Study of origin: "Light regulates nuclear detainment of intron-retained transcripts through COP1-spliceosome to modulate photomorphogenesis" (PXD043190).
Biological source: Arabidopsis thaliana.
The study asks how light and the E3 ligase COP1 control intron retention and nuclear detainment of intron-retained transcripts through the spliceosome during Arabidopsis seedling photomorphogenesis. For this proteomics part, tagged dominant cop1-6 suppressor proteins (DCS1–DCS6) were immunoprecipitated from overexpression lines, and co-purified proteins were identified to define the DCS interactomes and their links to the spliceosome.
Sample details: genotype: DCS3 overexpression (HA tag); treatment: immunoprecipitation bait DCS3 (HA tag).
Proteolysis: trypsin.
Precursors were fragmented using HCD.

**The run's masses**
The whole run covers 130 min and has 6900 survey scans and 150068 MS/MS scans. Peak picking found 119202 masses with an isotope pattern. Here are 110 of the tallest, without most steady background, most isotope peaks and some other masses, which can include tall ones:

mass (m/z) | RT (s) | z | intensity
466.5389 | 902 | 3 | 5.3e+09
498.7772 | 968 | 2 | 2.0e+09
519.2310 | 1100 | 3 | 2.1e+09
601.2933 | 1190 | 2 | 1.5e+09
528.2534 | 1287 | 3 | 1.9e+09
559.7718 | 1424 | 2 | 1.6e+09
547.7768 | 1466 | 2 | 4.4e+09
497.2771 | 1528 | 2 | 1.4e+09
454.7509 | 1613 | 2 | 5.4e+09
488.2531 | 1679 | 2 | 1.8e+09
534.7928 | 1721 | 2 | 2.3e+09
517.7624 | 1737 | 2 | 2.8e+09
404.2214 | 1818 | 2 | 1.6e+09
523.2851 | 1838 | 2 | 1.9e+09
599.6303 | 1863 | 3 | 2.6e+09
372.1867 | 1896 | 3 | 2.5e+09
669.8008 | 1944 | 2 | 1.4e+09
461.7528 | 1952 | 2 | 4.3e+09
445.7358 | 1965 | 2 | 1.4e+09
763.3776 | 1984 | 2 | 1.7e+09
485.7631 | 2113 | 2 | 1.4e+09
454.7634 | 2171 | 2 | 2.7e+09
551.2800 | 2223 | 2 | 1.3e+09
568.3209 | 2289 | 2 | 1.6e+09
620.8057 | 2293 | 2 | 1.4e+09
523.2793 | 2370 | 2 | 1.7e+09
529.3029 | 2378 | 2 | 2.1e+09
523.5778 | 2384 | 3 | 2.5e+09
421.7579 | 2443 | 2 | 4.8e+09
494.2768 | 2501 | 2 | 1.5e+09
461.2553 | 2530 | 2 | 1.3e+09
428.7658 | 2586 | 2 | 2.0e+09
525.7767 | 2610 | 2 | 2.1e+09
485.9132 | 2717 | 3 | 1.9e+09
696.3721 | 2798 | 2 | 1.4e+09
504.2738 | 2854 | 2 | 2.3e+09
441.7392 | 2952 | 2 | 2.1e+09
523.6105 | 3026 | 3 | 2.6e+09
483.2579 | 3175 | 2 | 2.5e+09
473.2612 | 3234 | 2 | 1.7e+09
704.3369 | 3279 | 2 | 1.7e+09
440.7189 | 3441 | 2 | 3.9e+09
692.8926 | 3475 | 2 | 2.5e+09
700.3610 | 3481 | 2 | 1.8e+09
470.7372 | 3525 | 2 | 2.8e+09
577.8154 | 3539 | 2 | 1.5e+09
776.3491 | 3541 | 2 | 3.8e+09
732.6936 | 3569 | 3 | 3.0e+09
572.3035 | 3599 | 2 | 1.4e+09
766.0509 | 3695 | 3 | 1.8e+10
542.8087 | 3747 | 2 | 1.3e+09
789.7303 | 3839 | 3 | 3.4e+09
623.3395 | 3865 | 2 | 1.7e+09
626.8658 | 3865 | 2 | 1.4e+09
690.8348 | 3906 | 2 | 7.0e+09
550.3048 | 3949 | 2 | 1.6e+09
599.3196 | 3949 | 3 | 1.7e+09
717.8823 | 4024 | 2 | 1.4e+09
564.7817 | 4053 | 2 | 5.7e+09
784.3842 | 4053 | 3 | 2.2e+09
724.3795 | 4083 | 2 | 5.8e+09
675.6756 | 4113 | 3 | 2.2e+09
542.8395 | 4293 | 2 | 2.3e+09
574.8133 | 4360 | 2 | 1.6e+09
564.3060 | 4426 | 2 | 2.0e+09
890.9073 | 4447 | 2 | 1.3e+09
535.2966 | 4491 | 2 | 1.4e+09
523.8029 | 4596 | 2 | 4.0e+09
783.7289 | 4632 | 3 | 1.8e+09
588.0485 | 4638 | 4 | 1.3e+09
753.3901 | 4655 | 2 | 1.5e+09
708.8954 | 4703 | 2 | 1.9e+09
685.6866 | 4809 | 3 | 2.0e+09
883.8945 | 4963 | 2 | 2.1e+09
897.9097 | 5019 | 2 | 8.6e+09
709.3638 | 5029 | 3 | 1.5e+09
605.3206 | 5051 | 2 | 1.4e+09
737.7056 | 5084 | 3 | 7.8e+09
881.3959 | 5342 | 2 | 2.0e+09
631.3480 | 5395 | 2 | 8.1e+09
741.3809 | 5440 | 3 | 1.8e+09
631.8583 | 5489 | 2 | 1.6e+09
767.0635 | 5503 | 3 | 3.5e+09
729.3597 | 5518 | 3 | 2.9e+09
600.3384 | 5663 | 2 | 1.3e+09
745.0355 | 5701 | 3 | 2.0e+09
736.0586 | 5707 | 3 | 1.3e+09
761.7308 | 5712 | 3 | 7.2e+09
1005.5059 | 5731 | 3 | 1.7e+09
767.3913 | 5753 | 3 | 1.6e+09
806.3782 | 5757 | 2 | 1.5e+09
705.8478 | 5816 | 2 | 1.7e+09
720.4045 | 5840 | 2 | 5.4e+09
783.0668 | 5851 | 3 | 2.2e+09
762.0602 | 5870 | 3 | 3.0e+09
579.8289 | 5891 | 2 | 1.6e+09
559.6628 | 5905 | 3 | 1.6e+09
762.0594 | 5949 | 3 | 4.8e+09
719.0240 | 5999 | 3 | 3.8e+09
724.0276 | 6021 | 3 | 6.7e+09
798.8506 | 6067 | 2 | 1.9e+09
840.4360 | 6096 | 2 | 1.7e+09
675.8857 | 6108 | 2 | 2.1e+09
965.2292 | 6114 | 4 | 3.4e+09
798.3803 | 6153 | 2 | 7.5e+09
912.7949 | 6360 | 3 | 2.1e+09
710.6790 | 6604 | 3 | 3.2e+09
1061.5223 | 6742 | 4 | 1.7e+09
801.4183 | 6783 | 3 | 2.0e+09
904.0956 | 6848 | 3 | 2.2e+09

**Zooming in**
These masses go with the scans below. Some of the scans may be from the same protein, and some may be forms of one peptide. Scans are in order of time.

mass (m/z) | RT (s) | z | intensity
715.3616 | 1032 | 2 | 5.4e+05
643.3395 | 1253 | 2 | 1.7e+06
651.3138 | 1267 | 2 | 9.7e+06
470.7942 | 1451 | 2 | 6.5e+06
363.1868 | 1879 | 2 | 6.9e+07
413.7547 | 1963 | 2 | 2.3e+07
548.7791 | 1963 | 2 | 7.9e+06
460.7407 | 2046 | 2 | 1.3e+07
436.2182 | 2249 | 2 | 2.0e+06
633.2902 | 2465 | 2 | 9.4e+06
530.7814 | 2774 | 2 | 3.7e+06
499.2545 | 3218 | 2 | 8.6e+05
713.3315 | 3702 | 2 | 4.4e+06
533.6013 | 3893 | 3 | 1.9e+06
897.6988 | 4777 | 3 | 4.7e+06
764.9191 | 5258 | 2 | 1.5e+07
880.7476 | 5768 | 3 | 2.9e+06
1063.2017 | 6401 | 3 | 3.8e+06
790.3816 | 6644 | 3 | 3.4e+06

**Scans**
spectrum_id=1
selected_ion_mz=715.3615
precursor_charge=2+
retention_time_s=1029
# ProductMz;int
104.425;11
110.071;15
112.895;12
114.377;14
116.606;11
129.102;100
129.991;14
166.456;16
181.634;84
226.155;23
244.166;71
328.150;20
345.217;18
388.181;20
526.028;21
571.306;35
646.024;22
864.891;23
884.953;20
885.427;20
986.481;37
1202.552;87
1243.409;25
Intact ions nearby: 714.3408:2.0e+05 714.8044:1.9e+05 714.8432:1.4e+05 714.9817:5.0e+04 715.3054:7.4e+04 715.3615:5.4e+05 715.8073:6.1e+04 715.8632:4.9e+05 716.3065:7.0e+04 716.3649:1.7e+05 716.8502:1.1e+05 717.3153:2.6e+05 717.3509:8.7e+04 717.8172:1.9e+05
Call: KVSETAENPETPK
Assignment confidence: very strong, 99%
Alternative assignments: none
Source protein: U2 small nuclear ribonucleoprotein A' (U2A', P43333)
Explained peaks: y1-H2O = 129.102; y11 = 1202.552; y2 = 244.166; y9 = 986.481; y5 = 571.306; y2-H2O = 226.155; y8 = 885.427; PET internal = 328.150; y3 = 345.217

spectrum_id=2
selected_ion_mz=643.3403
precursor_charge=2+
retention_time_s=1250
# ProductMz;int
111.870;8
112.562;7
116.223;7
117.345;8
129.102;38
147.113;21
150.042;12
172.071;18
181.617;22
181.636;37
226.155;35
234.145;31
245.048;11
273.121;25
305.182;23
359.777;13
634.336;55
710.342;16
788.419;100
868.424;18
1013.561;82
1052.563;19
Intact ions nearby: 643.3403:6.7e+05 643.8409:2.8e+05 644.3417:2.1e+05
Call: NGTPKPDASIASK
Assignment confidence: very strong, 99%
Alternative assignments: none
Source protein: Protein REDUCED CHLOROPLAST COVERAGE 1 (REC1, F4HS99)
Explained peaks: y8 = 788.419; y10 = 1013.561; prec-H2O(2+) = 634.336; y1-H2O = 129.102; PK internal = 226.155; y2 = 234.145; b3 = 273.121; y3 = 305.182; y1 = 147.113; b2 = 172.071; b9 = 868.424; b7 = 710.342

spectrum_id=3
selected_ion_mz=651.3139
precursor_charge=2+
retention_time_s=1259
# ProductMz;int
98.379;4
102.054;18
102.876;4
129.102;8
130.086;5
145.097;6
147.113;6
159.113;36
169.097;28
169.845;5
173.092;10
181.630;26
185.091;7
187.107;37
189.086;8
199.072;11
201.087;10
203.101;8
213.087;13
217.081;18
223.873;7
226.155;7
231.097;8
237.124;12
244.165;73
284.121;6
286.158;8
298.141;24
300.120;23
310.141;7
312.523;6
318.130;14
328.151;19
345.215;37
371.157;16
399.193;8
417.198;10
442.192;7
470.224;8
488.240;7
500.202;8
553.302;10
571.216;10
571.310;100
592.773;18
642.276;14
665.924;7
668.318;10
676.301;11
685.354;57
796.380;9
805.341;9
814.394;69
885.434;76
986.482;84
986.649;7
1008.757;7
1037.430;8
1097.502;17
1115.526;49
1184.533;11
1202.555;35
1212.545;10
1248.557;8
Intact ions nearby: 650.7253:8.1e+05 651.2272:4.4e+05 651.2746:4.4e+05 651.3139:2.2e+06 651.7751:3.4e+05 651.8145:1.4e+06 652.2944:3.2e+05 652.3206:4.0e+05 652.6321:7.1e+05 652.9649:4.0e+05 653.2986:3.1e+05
Compared with scan 1, this peptide measures about 128.10 Da lighter. Shared peaks include scan 1's y2, y3, y5, y8, y9 and y11.
Call: VSETAENPETPK
Assignment confidence: very strong, 99%
Alternative assignments: none
Source protein: U2 small nuclear ribonucleoprotein A' (U2A', P43333)
Explained peaks: y5 = 571.310; y9 = 986.482; y8 = 885.434; y2 = 244.165; y7 = 814.394; y6 = 685.354; y10 = 1115.526; y3 = 345.215; b2 = 187.107; a2 = 159.113; y11 = 1202.555; b2-H2O = 169.097; b3-H2O = 298.141; SET-H2O internal = 300.120; PET internal = 328.151; SE internal = 217.081; y11-H2O(2+) = 592.773; imm(E) = 102.054; y10-H2O = 1097.502; SET internal = 318.130; ET-H2O internal = 213.087; y11-H2O = 1184.533; SE-H2O internal = 199.072; AE internal = 201.087; b4 = 417.198; y5-H2O = 553.302; TA internal = 173.092; y6-NH3 = 668.318; y7-H2O = 796.380; ET-CO internal = 203.101; ET internal = 231.097; y1-H2O = 129.102; SE-CO internal = 189.086; b4-H2O = 399.193; b5-H2O = 470.224; y2-H2O = 226.155; NPET internal = 442.192; b5 = 488.240; PET-H2O internal = 310.141; y1 = 147.113; TA-CO internal = 145.097; y1-NH3 = 130.086

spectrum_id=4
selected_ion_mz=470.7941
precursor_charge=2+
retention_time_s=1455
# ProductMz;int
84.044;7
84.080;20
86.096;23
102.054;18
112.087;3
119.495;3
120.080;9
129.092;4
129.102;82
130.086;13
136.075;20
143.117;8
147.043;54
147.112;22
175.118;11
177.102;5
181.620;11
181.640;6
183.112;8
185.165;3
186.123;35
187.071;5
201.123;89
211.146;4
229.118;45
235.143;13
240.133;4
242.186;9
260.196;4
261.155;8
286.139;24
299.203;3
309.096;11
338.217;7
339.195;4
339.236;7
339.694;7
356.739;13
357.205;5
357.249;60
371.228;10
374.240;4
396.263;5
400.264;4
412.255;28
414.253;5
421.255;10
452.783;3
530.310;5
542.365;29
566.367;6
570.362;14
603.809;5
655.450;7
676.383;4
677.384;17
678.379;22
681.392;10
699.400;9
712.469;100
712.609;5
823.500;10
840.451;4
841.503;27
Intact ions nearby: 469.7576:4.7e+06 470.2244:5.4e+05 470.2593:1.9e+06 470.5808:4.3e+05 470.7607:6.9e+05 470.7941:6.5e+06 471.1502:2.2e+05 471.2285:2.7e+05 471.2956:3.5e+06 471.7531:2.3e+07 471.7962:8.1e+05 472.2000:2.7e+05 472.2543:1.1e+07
Call: VEGLGKPLK
Assignment confidence: very strong, 98%
Alternative assignments: none
Source protein: Protein REDUCED CHLOROPLAST COVERAGE 1 (REC1, F4HS99)
Explained peaks: y7 = 712.469; a2 = 201.123; y1-H2O = 129.102; y3 = 357.249; b2 = 229.118; GK internal = 186.123; y5 = 542.365; y8-H2O(2+) = 412.255; b3 = 286.139; imm(L/I) = 86.096; y1 = 147.112; imm(K-NH3) = 84.080; imm(E) = 102.054; y1-NH3 = 130.086; y7(2+) = 356.739; b7 = 681.392; y8-H2O = 823.500; y2-H2O = 242.186; y3-H2O = 339.236; y6 = 655.450; imm(E-H2O) = 84.044; LGKP internal = 396.263; EG internal = 187.071; PL internal = 211.146; y2 = 260.196

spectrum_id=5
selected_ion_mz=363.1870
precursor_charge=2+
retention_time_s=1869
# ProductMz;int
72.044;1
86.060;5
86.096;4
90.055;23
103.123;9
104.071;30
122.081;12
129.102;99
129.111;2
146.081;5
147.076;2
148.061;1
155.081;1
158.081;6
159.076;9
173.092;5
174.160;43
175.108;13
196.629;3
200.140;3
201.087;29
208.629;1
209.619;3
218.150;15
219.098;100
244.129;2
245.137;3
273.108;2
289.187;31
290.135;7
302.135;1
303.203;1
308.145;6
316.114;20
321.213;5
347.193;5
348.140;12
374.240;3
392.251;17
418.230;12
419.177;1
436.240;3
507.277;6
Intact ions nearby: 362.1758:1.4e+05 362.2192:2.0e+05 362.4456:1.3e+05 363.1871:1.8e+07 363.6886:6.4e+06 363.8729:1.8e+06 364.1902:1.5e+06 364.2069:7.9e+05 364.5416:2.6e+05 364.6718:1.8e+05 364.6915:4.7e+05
Call: unidentified

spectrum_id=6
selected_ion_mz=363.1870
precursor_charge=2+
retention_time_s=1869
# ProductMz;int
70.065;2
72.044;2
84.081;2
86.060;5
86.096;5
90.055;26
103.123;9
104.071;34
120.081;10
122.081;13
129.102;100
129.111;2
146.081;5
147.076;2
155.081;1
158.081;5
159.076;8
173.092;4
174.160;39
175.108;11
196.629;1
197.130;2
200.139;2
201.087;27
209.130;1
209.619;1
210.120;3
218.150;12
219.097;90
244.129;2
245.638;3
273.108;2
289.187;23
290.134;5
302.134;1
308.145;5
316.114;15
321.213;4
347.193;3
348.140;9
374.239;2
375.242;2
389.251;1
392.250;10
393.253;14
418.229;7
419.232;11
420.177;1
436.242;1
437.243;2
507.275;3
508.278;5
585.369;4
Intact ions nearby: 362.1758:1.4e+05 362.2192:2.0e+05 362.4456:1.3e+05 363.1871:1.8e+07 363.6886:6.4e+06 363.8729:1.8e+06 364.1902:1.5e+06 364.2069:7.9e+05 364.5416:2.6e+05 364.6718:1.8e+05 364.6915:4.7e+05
Call: no reliable match

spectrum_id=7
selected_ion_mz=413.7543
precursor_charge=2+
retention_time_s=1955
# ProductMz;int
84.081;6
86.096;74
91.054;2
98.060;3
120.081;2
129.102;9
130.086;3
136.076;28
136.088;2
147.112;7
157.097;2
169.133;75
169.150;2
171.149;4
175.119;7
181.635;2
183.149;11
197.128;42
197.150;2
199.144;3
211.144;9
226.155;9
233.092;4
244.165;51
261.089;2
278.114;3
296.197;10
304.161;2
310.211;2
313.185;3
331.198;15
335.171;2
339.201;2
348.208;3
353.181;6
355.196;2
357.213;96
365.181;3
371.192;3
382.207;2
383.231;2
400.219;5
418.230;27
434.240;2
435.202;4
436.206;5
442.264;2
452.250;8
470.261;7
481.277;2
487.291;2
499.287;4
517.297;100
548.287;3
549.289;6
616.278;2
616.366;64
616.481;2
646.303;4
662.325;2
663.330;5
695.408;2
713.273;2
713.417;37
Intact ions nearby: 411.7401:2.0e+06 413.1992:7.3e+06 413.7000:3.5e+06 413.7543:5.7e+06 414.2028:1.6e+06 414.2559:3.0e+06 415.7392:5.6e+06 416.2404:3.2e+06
Call: unknown

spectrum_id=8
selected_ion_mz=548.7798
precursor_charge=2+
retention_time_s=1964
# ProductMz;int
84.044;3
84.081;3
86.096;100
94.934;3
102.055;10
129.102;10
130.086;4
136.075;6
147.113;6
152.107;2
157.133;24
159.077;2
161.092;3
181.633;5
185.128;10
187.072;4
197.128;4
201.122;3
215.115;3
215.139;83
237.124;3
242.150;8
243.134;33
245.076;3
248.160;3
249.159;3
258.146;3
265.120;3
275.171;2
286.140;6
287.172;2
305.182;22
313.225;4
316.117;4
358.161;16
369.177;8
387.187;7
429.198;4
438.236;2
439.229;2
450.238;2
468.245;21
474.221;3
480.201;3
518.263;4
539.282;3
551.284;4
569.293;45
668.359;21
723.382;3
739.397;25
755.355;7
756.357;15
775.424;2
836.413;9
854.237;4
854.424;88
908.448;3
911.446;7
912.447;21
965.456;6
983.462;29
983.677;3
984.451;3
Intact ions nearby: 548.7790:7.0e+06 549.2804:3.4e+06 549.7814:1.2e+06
Call: LEDAVTYGTK
Assignment confidence: very strong, 99%
Alternative assignments: none
Source protein: Protein REDUCED CHLOROPLAST COVERAGE 1 (REC1, F4HS99)
Explained peaks: imm(L/I) = 86.096; y8 = 854.424; a2 = 215.139; y5 = 569.293; b2 = 243.134; y9 = 983.462; y7 = 739.397; y3 = 305.182; y4 = 468.245; y6 = 668.359; b3 = 358.161; y1-H2O = 129.102; imm(E) = 102.055; y8-H2O = 836.413; DAVT internal = 387.187; y1 = 147.113; y9-H2O = 965.456; imm(Y) = 136.075; DAV internal = 286.140; DA internal = 187.072; b4 = 429.198; y5-H2O = 551.284; y1-NH3 = 130.086; imm(K-NH3) = 84.081; TY internal = 265.120; imm(E-H2O) = 84.044; TY-CO internal = 237.124; y2 = 248.160; VT internal = 201.122; ED internal = 245.076; y4-H2O = 450.238; GT internal = 159.077; y3-H2O = 287.172

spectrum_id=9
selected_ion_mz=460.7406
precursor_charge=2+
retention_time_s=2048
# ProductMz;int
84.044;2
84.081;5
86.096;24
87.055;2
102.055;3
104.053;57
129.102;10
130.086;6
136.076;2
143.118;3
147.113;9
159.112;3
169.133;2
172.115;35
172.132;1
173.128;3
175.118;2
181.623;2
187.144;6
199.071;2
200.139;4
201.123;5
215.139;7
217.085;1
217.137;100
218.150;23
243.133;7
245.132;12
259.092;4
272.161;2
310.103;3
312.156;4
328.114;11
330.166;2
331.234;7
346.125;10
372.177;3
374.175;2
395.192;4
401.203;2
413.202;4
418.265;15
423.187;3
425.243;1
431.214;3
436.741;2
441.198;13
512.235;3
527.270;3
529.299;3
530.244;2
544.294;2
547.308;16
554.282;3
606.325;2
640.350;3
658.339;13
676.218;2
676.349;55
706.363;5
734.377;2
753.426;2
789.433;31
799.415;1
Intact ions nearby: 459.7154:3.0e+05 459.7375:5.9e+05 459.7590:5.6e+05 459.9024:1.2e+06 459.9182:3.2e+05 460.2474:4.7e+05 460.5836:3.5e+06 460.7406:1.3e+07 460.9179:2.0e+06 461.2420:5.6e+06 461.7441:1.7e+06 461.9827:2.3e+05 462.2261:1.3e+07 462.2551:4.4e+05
Call: MLEESIAK
Assignment confidence: very strong, 99%
Alternative assignments: none
Source protein: Protein REDUCED CHLOROPLAST COVERAGE 1 (REC1, F4HS99)
Explained peaks: a2 = 217.137; imm(M) = 104.053; y6 = 676.349; y7 = 789.433; imm(L/I) = 86.096; y2 = 218.150; y5 = 547.308; y4 = 418.265; y6-H2O = 658.339; b2 = 245.132; EES-H2O internal = 328.114; y1-H2O = 129.102; EES internal = 346.125; y1 = 147.113; LE internal = 243.133; y3 = 331.234; LE-CO internal = 215.139; y1-NH3 = 130.086; imm(K-NH3) = 84.081; y2-NH3 = 201.123; y2-H2O = 200.139; EE internal = 259.092; LEE internal = 372.177; imm(E) = 102.055; y5-H2O = 529.299; y6-NH3(2+) = 330.166; imm(E-H2O) = 84.044; ESIA internal = 401.203; SIA internal = 272.161; b3 = 374.175

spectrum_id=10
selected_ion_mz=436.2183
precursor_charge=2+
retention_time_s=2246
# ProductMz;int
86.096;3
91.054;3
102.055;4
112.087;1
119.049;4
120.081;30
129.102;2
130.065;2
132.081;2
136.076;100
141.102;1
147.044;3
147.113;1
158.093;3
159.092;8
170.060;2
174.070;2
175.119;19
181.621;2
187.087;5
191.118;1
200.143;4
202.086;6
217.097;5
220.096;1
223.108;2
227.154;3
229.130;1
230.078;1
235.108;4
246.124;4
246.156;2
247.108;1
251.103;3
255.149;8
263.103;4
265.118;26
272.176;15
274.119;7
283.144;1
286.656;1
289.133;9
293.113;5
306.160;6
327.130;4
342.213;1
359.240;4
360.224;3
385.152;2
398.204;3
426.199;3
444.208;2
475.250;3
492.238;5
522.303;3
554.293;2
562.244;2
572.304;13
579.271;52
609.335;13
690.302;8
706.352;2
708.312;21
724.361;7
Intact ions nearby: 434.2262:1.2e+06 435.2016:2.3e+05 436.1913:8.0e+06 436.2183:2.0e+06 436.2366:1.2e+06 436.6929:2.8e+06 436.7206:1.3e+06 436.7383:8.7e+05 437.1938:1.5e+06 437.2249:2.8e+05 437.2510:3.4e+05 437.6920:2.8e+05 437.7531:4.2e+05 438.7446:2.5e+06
Call: FDSYIAR
Assignment confidence: very strong, 99%
Alternative assignments: none
Source protein: Probable methyltransferase PMT11 (At2g39750, O22285)
Explained peaks: imm(Y) = 136.076; imm(F) = 120.081; y1 = 175.119; y5 = 609.335; y6 = 724.361; a2 = 235.108; y3 = 359.240; b2 = 263.103; y4 = 522.303; imm(L/I) = 86.096; y1-NH3 = 158.093; SY internal = 251.103; SY-CO internal = 223.108; y2 = 246.156; y6-H2O = 706.352; y2-NH3 = 229.130; y3-NH3 = 342.213; imm(R-NH3) = 112.087

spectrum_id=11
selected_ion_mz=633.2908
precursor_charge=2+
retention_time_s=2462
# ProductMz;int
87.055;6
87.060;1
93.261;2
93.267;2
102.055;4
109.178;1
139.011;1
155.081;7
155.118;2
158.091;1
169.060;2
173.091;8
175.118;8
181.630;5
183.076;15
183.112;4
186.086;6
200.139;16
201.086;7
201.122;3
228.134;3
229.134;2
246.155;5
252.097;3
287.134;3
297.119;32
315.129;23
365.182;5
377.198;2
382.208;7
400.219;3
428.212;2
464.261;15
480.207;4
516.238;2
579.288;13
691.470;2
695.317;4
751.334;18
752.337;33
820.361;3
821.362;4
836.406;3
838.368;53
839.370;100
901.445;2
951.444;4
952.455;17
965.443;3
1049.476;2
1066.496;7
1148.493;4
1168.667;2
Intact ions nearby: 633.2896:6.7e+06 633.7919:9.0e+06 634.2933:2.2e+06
Call: EANISGDDAFAR
Assignment confidence: very strong, 99%
Alternative assignments: none
Source protein: Syntaxin-71 (SYP71, Q9SF29)
Explained peaks: y8 = 838.368; b3-H2O = 297.119; b3 = 315.129; y7 = 751.334; NI-CO internal = 200.139; y4 = 464.261; b2-H2O = 183.076; y5 = 579.288; a2 = 173.091; y1 = 175.118; b2 = 201.086; AN internal = 186.086; imm(N) = 87.055; y2 = 246.155; IS-H2O internal = 183.112; y9 = 951.444; a1 = 102.055; a4 = 400.219; NI internal = 228.134; a3 = 287.134; y8-H2O = 820.361; IS internal = 201.122; b4 = 428.212; y1-NH3 = 158.091

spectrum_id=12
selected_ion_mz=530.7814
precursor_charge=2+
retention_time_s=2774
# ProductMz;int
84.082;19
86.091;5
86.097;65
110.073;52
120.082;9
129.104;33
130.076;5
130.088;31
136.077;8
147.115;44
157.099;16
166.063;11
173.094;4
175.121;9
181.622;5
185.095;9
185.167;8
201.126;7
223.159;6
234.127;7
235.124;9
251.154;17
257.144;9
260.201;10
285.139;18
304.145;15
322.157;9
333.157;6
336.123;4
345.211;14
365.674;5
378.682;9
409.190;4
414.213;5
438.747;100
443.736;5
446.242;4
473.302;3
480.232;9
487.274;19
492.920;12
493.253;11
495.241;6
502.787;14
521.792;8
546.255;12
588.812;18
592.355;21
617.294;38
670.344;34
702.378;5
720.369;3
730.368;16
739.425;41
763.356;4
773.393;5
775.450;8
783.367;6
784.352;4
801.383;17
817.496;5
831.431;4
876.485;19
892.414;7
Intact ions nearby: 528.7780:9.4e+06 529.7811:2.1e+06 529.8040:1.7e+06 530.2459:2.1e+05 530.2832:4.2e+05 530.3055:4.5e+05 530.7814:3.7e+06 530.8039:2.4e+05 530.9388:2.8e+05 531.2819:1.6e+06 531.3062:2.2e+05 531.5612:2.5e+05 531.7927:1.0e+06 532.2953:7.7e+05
Call: SPHFFNAIK
Assignment confidence: very strong, 99%
Alternative assignments: none
Source protein: U2 small nuclear ribonucleoprotein A' (U2A', P43333)
Explained peaks: y7(2+) = 438.747; imm(L/I) = 86.097; imm(H) = 110.073; y1 = 147.115; y6 = 739.425; y1-H2O = 129.104; y1-NH3 = 130.088; y5 = 592.355; imm(K-NH3) = 84.082; y7 = 876.485; y8(2+) = 487.274; HF internal = 285.139; b7 = 801.383; a2 = 157.099; b3-H2O = 304.145; HFFN internal = 546.255; y2 = 260.201; b2 = 185.095; b3 = 322.157; PH internal = 235.124; HF-CO internal = 257.144; imm(F) = 120.082; FFNA internal = 480.232; b7-H2O = 783.367; b6(2+) = 365.674; b7-NH3 = 784.352

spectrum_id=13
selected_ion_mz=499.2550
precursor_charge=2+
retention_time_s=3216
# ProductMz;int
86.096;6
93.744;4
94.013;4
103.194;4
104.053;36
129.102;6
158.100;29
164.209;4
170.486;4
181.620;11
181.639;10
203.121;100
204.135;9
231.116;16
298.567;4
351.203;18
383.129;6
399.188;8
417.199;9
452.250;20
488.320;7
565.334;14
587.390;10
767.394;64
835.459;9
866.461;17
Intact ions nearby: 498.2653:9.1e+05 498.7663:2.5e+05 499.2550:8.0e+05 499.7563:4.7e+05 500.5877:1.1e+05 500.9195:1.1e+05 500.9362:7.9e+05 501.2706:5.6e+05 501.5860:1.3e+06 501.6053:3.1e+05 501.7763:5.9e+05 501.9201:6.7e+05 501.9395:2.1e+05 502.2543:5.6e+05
Call: MVSDITFGK
Assignment confidence: very strong, 99%
Alternative assignments: none
Source protein: Probable methyltransferase PMT11 (At2g39750, O22285)
Explained peaks: a2 = 203.121; y7 = 767.394; imm(M) = 104.053; y4 = 452.250; y3 = 351.203; y8 = 866.461; b2 = 231.116; y5 = 565.334; y2 = 204.135; SDIT internal = 417.199; imm(L/I) = 86.096; y1-H2O = 129.102

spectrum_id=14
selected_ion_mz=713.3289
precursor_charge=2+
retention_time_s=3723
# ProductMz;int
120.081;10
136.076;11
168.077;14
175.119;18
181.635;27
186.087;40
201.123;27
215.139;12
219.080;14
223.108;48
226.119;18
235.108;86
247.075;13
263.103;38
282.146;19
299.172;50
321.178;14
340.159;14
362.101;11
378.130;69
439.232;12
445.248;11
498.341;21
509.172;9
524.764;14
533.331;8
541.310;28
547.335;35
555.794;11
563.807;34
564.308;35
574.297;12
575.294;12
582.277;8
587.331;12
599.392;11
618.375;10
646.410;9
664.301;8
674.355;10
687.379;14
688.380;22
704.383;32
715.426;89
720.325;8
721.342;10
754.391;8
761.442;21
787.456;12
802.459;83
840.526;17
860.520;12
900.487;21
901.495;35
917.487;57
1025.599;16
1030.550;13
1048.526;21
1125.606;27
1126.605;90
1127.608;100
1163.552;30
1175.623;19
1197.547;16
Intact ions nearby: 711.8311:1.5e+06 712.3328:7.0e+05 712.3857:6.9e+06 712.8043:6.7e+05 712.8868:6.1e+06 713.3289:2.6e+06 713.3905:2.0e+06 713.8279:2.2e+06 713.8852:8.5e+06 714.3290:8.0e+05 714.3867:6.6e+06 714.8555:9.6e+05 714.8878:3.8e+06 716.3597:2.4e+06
Call: DFDMDSPAPFRK
Assignment confidence: very strong, 99%
Alternative assignments: none
Source protein: Protein REDUCED CHLOROPLAST COVERAGE 1 (REC1, F4HS99)
Explained peaks: y6 = 715.426; a2 = 235.108; y7 = 802.459; b3 = 378.130; y8 = 917.487; b2 = 263.103; y4 = 547.335; y10 = 1163.552; y9 = 1048.526; y9(2+) = 524.764; DMD internal = 362.101; imm(F) = 120.081; y5 = 618.375; b4 = 509.172; y10(2+) = 582.277

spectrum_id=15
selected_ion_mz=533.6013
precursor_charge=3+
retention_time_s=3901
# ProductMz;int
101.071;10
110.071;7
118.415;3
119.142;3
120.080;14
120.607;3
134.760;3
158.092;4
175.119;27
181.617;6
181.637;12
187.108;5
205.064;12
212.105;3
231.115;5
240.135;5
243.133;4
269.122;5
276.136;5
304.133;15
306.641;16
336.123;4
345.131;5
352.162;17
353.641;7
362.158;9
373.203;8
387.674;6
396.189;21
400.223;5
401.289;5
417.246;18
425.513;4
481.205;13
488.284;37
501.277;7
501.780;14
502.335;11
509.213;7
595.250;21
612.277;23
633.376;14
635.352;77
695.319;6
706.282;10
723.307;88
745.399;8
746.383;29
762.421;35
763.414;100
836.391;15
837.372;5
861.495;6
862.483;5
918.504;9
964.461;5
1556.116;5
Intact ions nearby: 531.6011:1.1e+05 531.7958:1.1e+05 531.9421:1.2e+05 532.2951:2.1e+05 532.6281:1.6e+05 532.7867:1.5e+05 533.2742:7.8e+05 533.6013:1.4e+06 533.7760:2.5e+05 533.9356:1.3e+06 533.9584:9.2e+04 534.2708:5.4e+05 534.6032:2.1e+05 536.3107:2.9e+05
Call: DVHENQIQFALER
Assignment confidence: very strong, 99%
Alternative assignments: none
Source protein: Probable methyltransferase PMT11 (At2g39750, O22285) (or a close relative)
Explained peaks: y6 = 763.414; b6 = 723.307; y5 = 635.352; y4 = 488.284; y6-NH3 = 746.383; y1 = 175.119; b5 = 595.250; y3 = 417.246; b3 = 352.162; b7 = 836.391; imm(F) = 120.080; b4 = 481.205; b6-NH3 = 706.282; imm(Q) = 101.071; b6(2+) = 362.158; y6-H2O = 745.399; y6-H2O(2+) = 373.203; HENQ internal = 509.213; b6-NH3(2+) = 353.641; imm(H) = 110.071; a2 = 187.108; y3-NH3 = 400.223; QF internal = 276.136; y1-NH3 = 158.092; LE internal = 243.133

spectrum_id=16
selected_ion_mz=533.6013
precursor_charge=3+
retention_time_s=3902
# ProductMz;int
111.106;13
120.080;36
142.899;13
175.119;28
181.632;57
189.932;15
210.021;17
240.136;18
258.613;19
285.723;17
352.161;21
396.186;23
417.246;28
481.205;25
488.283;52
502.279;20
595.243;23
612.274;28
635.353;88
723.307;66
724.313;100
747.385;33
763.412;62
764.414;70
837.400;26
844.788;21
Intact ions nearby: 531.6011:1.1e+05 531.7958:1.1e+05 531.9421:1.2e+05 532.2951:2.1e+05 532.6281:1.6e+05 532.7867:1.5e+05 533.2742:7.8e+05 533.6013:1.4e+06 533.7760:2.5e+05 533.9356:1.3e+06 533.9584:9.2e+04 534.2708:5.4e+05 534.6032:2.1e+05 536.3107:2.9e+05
Same precursor as scan 15 and at about the same time. Shared peaks include scan 15's b4, b5, b6, y1, y3, y4, y5 and y6.
Call: DVHENQIQFALER
Assignment confidence: very strong, 99%
Alternative assignments: none
Source protein: Probable methyltransferase PMT11 (At2g39750, O22285) (or a close relative)
Explained peaks: y5 = 635.353; b6 = 723.307; y6 = 763.412; y4 = 488.283; imm(F) = 120.080; y3 = 417.246; y1 = 175.119; b4 = 481.205; b5 = 595.243; b3 = 352.161

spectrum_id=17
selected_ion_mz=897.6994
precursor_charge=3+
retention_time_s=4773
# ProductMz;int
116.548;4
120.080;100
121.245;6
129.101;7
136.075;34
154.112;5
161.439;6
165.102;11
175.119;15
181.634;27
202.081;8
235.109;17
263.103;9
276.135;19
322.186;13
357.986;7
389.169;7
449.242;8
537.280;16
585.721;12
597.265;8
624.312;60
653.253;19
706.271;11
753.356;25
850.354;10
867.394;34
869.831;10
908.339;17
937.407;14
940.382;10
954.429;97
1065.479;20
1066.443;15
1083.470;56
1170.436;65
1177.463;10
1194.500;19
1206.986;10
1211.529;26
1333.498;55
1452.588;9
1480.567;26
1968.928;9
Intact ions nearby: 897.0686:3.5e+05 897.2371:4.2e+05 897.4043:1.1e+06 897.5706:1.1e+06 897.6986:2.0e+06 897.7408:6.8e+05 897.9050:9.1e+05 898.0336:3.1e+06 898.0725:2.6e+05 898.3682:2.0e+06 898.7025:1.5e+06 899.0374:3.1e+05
Call: FDSDGRFDDDYFQESNESSQFR
Assignment confidence: very strong, 99%
Alternative assignments: none
Source protein: Syntaxin-71 (SYP71, Q9SF29)
Explained peaks: imm(F) = 120.080; y8 = 954.429; b10 = 1170.436; y5 = 624.312; y9 = 1083.470; b11 = 1333.498; y7 = 867.394; imm(Y) = 136.075; b12 = 1480.567; y10 = 1211.529; y6 = 753.356; FQ internal = 276.135; y10-NH3 = 1194.500; a2 = 235.109; y4 = 537.280; y1 = 175.119; y9-NH3 = 1066.443; y8-NH3 = 937.407; y2 = 322.186; b10(2+) = 585.721; b8 = 940.382; b2 = 263.103; SN internal = 202.081; y10-H2O(2+) = 597.265

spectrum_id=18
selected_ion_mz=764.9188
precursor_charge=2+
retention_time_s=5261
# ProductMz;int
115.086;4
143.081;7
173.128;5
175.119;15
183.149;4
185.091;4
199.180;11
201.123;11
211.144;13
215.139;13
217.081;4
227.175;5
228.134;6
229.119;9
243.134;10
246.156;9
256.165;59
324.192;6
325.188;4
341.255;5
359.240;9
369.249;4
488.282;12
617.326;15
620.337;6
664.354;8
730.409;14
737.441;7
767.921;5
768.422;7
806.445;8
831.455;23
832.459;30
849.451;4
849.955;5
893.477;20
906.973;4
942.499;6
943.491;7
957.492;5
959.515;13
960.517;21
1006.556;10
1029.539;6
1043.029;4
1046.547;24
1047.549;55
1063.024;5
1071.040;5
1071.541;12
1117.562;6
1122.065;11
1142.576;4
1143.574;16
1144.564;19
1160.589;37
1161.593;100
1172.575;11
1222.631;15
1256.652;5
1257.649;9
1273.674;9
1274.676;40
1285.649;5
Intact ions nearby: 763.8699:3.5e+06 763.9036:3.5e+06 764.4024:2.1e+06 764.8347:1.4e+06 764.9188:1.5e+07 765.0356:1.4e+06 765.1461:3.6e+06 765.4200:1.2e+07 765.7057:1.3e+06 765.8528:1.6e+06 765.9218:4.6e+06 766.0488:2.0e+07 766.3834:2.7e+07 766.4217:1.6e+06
Call: AAIINSQTIEEIAR
Assignment confidence: very strong, 99%
Alternative assignments: none
Source protein: U2 small nuclear ribonucleoprotein A' (U2A', P43333)
Explained peaks: b3 = 256.165; y10 = 1160.589; y9 = 1046.547; y7 = 831.455; y5 = 617.326; y1 = 175.119; y6 = 730.409; y8 = 959.515; y4 = 488.282; y11 = 1273.674; y3 = 359.240; y2 = 246.156; b2 = 143.081; y11-NH3 = 1256.652; a4 = 341.255; b4 = 369.249; y10-H2O = 1142.576; a2 = 115.086

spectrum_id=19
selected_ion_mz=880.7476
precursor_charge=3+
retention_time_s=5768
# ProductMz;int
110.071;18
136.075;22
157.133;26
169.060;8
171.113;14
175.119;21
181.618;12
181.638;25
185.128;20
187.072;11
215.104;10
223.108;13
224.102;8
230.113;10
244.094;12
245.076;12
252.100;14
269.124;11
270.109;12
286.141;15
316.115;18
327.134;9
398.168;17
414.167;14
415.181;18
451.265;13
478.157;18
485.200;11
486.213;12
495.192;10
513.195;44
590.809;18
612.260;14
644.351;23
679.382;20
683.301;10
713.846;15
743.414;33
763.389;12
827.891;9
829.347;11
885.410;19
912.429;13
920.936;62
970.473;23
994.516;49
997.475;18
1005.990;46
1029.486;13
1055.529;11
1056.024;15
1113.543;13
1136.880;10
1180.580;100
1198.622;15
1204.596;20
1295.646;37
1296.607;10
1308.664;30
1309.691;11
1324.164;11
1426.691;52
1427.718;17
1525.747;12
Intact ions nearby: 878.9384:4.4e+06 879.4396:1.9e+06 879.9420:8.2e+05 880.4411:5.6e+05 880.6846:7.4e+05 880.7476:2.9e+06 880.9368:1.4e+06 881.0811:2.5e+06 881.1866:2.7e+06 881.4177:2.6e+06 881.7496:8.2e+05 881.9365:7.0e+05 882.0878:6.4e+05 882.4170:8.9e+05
Call: EGTQDVAVADEVMDSVNHVNNAVAR
Assignment confidence: very strong, 99%
Alternative assignments: none
Source protein: Protein REDUCED CHLOROPLAST COVERAGE 1 (REC1, F4HS99)
Explained peaks: y17(2+) = 920.936; y13 = 1426.691; y9 = 994.516; y19(2+) = 1005.990; b5-H2O = 513.195; y12 = 1295.646; y7 = 743.414; y6 = 644.351; y18(2+) = 970.473; y1 = 175.119; y16(2+) = 885.410; y11(2+) = 590.809; ADE internal = 316.115; imm(H) = 110.071; y19-NH3(2+) = 997.475; VADE internal = 415.181; b4-H2O = 398.168; y20(2+) iso1 = 1056.024; DVA internal = 286.141; y13(2+) = 713.846; b6-H2O = 612.260; VA internal = 171.113; y17-NH3(2+) = 912.429; y14 = 1525.747; b3-H2O = 270.109; QD internal = 244.094; DE internal = 245.076; y14(2+) = 763.389; b2 = 187.072; y20(2+) = 1055.529; DV internal = 215.104; TQ internal = 230.113; b7-H2O = 683.301; y15(2+) = 827.891; b2-H2O = 169.060

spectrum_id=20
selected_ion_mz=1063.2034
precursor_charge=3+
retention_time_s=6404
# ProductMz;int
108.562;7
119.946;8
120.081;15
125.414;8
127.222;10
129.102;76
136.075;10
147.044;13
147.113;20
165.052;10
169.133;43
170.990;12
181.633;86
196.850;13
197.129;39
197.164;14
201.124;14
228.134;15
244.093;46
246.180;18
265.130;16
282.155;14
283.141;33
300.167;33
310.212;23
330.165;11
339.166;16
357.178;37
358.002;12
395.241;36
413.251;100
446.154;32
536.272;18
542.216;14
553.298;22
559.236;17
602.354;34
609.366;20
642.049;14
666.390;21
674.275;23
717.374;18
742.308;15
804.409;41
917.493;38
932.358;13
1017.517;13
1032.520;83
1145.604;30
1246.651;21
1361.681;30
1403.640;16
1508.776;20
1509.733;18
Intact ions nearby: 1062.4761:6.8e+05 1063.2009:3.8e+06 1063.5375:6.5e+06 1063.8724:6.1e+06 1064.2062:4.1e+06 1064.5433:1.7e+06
Call: GNKIPVIENLGATEDQFDTIDLSDNEIVK
Assignment confidence: very strong, 99%
Alternative assignments: none
Source protein: U2 small nuclear ribonucleoprotein A' (U2A', P43333)
Explained peaks: b4 = 413.251; y9 = 1032.520; y1-H2O = 129.102; EN internal = 244.093; PV-CO internal = 169.133; y7 = 804.409; PV internal = 197.129; y8 = 917.493; IEN internal = 357.178; b4-H2O = 395.241; y5 = 602.354; b3 = 300.167; b3-NH3 = 283.141; SDNE internal = 446.154; y12 = 1361.681; y10 = 1145.604; IPV internal = 310.212; PVIEN internal = 553.298; y11 = 1246.651; b6 = 609.366; y1 = 147.113; y6 = 717.374; y2 = 246.180; IEN-H2O internal = 339.166; imm(F) = 120.081; NL internal = 228.134; LS internal = 201.124; b3-H2O = 282.155; DTI internal = 330.165

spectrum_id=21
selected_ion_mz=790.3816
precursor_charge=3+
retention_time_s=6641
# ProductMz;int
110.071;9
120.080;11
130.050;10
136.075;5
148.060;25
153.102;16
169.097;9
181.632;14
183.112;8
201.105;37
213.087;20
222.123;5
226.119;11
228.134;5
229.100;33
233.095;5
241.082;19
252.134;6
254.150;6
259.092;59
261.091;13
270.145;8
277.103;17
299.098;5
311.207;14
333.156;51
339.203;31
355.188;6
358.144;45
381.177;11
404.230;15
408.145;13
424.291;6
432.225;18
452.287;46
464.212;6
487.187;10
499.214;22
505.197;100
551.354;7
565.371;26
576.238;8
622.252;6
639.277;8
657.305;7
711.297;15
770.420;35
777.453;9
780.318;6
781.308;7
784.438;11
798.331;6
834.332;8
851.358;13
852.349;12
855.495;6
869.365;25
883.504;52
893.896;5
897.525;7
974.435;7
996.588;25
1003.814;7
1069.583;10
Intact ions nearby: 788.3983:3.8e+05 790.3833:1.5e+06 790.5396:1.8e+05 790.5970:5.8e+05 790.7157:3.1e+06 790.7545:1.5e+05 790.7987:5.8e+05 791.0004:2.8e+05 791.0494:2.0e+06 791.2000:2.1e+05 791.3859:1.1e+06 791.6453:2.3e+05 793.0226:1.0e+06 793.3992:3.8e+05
Call: FGQVPAGLIIPDPATNDSAPMEE
Assignment confidence: strong, 90%
Alternative assignments: none
Source protein: U2 small nuclear ribonucleoprotein A' (U2A', P43333)
Explained peaks: y4 = 505.197; y2-H2O = 259.092; b9 = 883.504; b3 = 333.156; PAGLI internal = 452.287; PME internal = 358.144; PM-CO internal = 201.105; b8 = 770.420; PM internal = 229.100; PAGL internal = 339.203; PAGLII internal = 565.371; b10 = 996.588; y1 = 148.060; PATND internal = 499.214; PD internal = 213.087; b4 = 432.225; y2 = 277.103; a4 = 404.230; ME internal = 261.091; y3 = 408.145; PDPA internal = 381.177; imm(F) = 120.080; PAG internal = 226.119; y1-H2O = 130.050; y4-H2O = 487.187; PA internal = 169.097; PAT internal = 270.145; y5 = 576.238; PAT-H2O internal = 252.134; QV internal = 228.134; ME-CO internal = 233.095

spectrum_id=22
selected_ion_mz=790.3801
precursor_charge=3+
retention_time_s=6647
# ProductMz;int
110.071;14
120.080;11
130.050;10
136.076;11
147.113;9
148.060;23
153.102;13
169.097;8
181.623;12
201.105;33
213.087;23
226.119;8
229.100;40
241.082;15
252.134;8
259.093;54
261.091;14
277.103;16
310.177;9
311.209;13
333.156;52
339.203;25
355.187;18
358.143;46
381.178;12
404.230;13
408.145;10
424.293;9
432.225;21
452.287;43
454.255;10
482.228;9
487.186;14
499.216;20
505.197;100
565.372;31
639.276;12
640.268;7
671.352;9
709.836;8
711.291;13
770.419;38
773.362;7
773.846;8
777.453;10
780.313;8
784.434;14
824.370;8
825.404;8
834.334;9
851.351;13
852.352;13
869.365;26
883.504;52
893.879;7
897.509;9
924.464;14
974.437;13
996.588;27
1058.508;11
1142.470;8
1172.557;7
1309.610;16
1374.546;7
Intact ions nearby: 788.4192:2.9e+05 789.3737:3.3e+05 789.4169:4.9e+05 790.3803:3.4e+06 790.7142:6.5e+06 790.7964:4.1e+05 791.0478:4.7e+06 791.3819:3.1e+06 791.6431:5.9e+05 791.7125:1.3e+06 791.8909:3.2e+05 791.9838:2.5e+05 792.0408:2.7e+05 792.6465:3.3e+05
Same precursor as scan 21 and at about the same time. Shared peaks include scan 21's b4, b8, b9, b10, y1, y2, y3 and y4.
Call: FGQVPAGLIIPDPATNDSAPMEE
Assignment confidence: strong, 90%
Alternative assignments: none
Source protein: U2 small nuclear ribonucleoprotein A' (U2A', P43333)
Explained peaks: y4 = 505.197; y2-H2O = 259.093; b3 = 333.156; b9 = 883.504; PME internal = 358.143; PAGLI internal = 452.287; b8 = 770.419; PAGLII internal = 565.372; b10 = 996.588; PAGL internal = 339.203; y1 = 148.060; b4 = 432.225; PATND internal = 499.216; y2 = 277.103; y4-H2O = 487.186; a4 = 404.230; PDPA internal = 381.178; imm(F) = 120.080; y3 = 408.145; y1-H2O = 130.050; PDPAT internal = 482.228; PAG internal = 226.119

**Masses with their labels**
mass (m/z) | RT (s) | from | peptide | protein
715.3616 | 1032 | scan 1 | KVSETAENPETPK | U2A'
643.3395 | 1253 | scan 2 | NGTPKPDASIASK | REC1
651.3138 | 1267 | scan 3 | VSETAENPETPK | U2A'
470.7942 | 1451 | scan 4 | VEGLGKPLK | REC1
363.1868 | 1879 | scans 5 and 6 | not assigned | -
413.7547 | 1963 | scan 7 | not assigned | -
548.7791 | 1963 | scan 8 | LEDAVTYGTK | REC1
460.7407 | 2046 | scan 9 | MLEESIAK | REC1
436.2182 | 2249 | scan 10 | FDSYIAR | At2g39750
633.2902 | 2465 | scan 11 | EANISGDDAFAR | SYP71
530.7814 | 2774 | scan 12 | SPHFFNAIK | U2A'
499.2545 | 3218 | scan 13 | MVSDITFGK | At2g39750
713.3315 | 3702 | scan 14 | DFDMDSPAPFRK | REC1
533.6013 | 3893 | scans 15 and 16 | DVHENQIQFALER | At2g39750 (or a close relative)
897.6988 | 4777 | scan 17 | FDSDGRFDDDYFQESNESSQFR | SYP71
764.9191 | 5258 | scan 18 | AAIINSQTIEEIAR | U2A'
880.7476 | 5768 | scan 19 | EGTQDVAVADEVMDSVNHVNNAVAR | REC1
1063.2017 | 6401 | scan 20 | GNKIPVIENLGATEDQFDTIDLSDNEIVK | U2A'
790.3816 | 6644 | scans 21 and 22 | FGQVPAGLIIPDPATNDSAPMEE | U2A'

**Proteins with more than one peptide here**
- Scans 1, 3, 12, 18, 20, 21 and 22: 6 peptides of U2 small nuclear ribonucleoprotein A' (U2A', P43333). These scans cover residues 12-20, 28-56, 181-193, 207-220 and 227-249 of its 249 residues.
- Scans 2, 4, 8, 9, 14 and 19: 6 peptides of Protein REDUCED CHLOROPLAST COVERAGE 1 (REC1, F4HS99). These scans cover residues 531-538, 585-593, 841-852, 896-905, 1112-1124 and 1708-1732 of its 1797 residues.
- Scans 10, 13, 15 and 16: 3 peptides of Probable methyltransferase PMT11 (At2g39750, O22285). These scans cover residues 293-301, 334-346 and 512-518 of its 694 residues. 1 of the peptides could also come from a close relative.
- Scans 11 and 17: 2 peptides of Syntaxin-71 (SYP71, Q9SF29). These scans cover residues 27-38 and 147-168 of its 266 residues.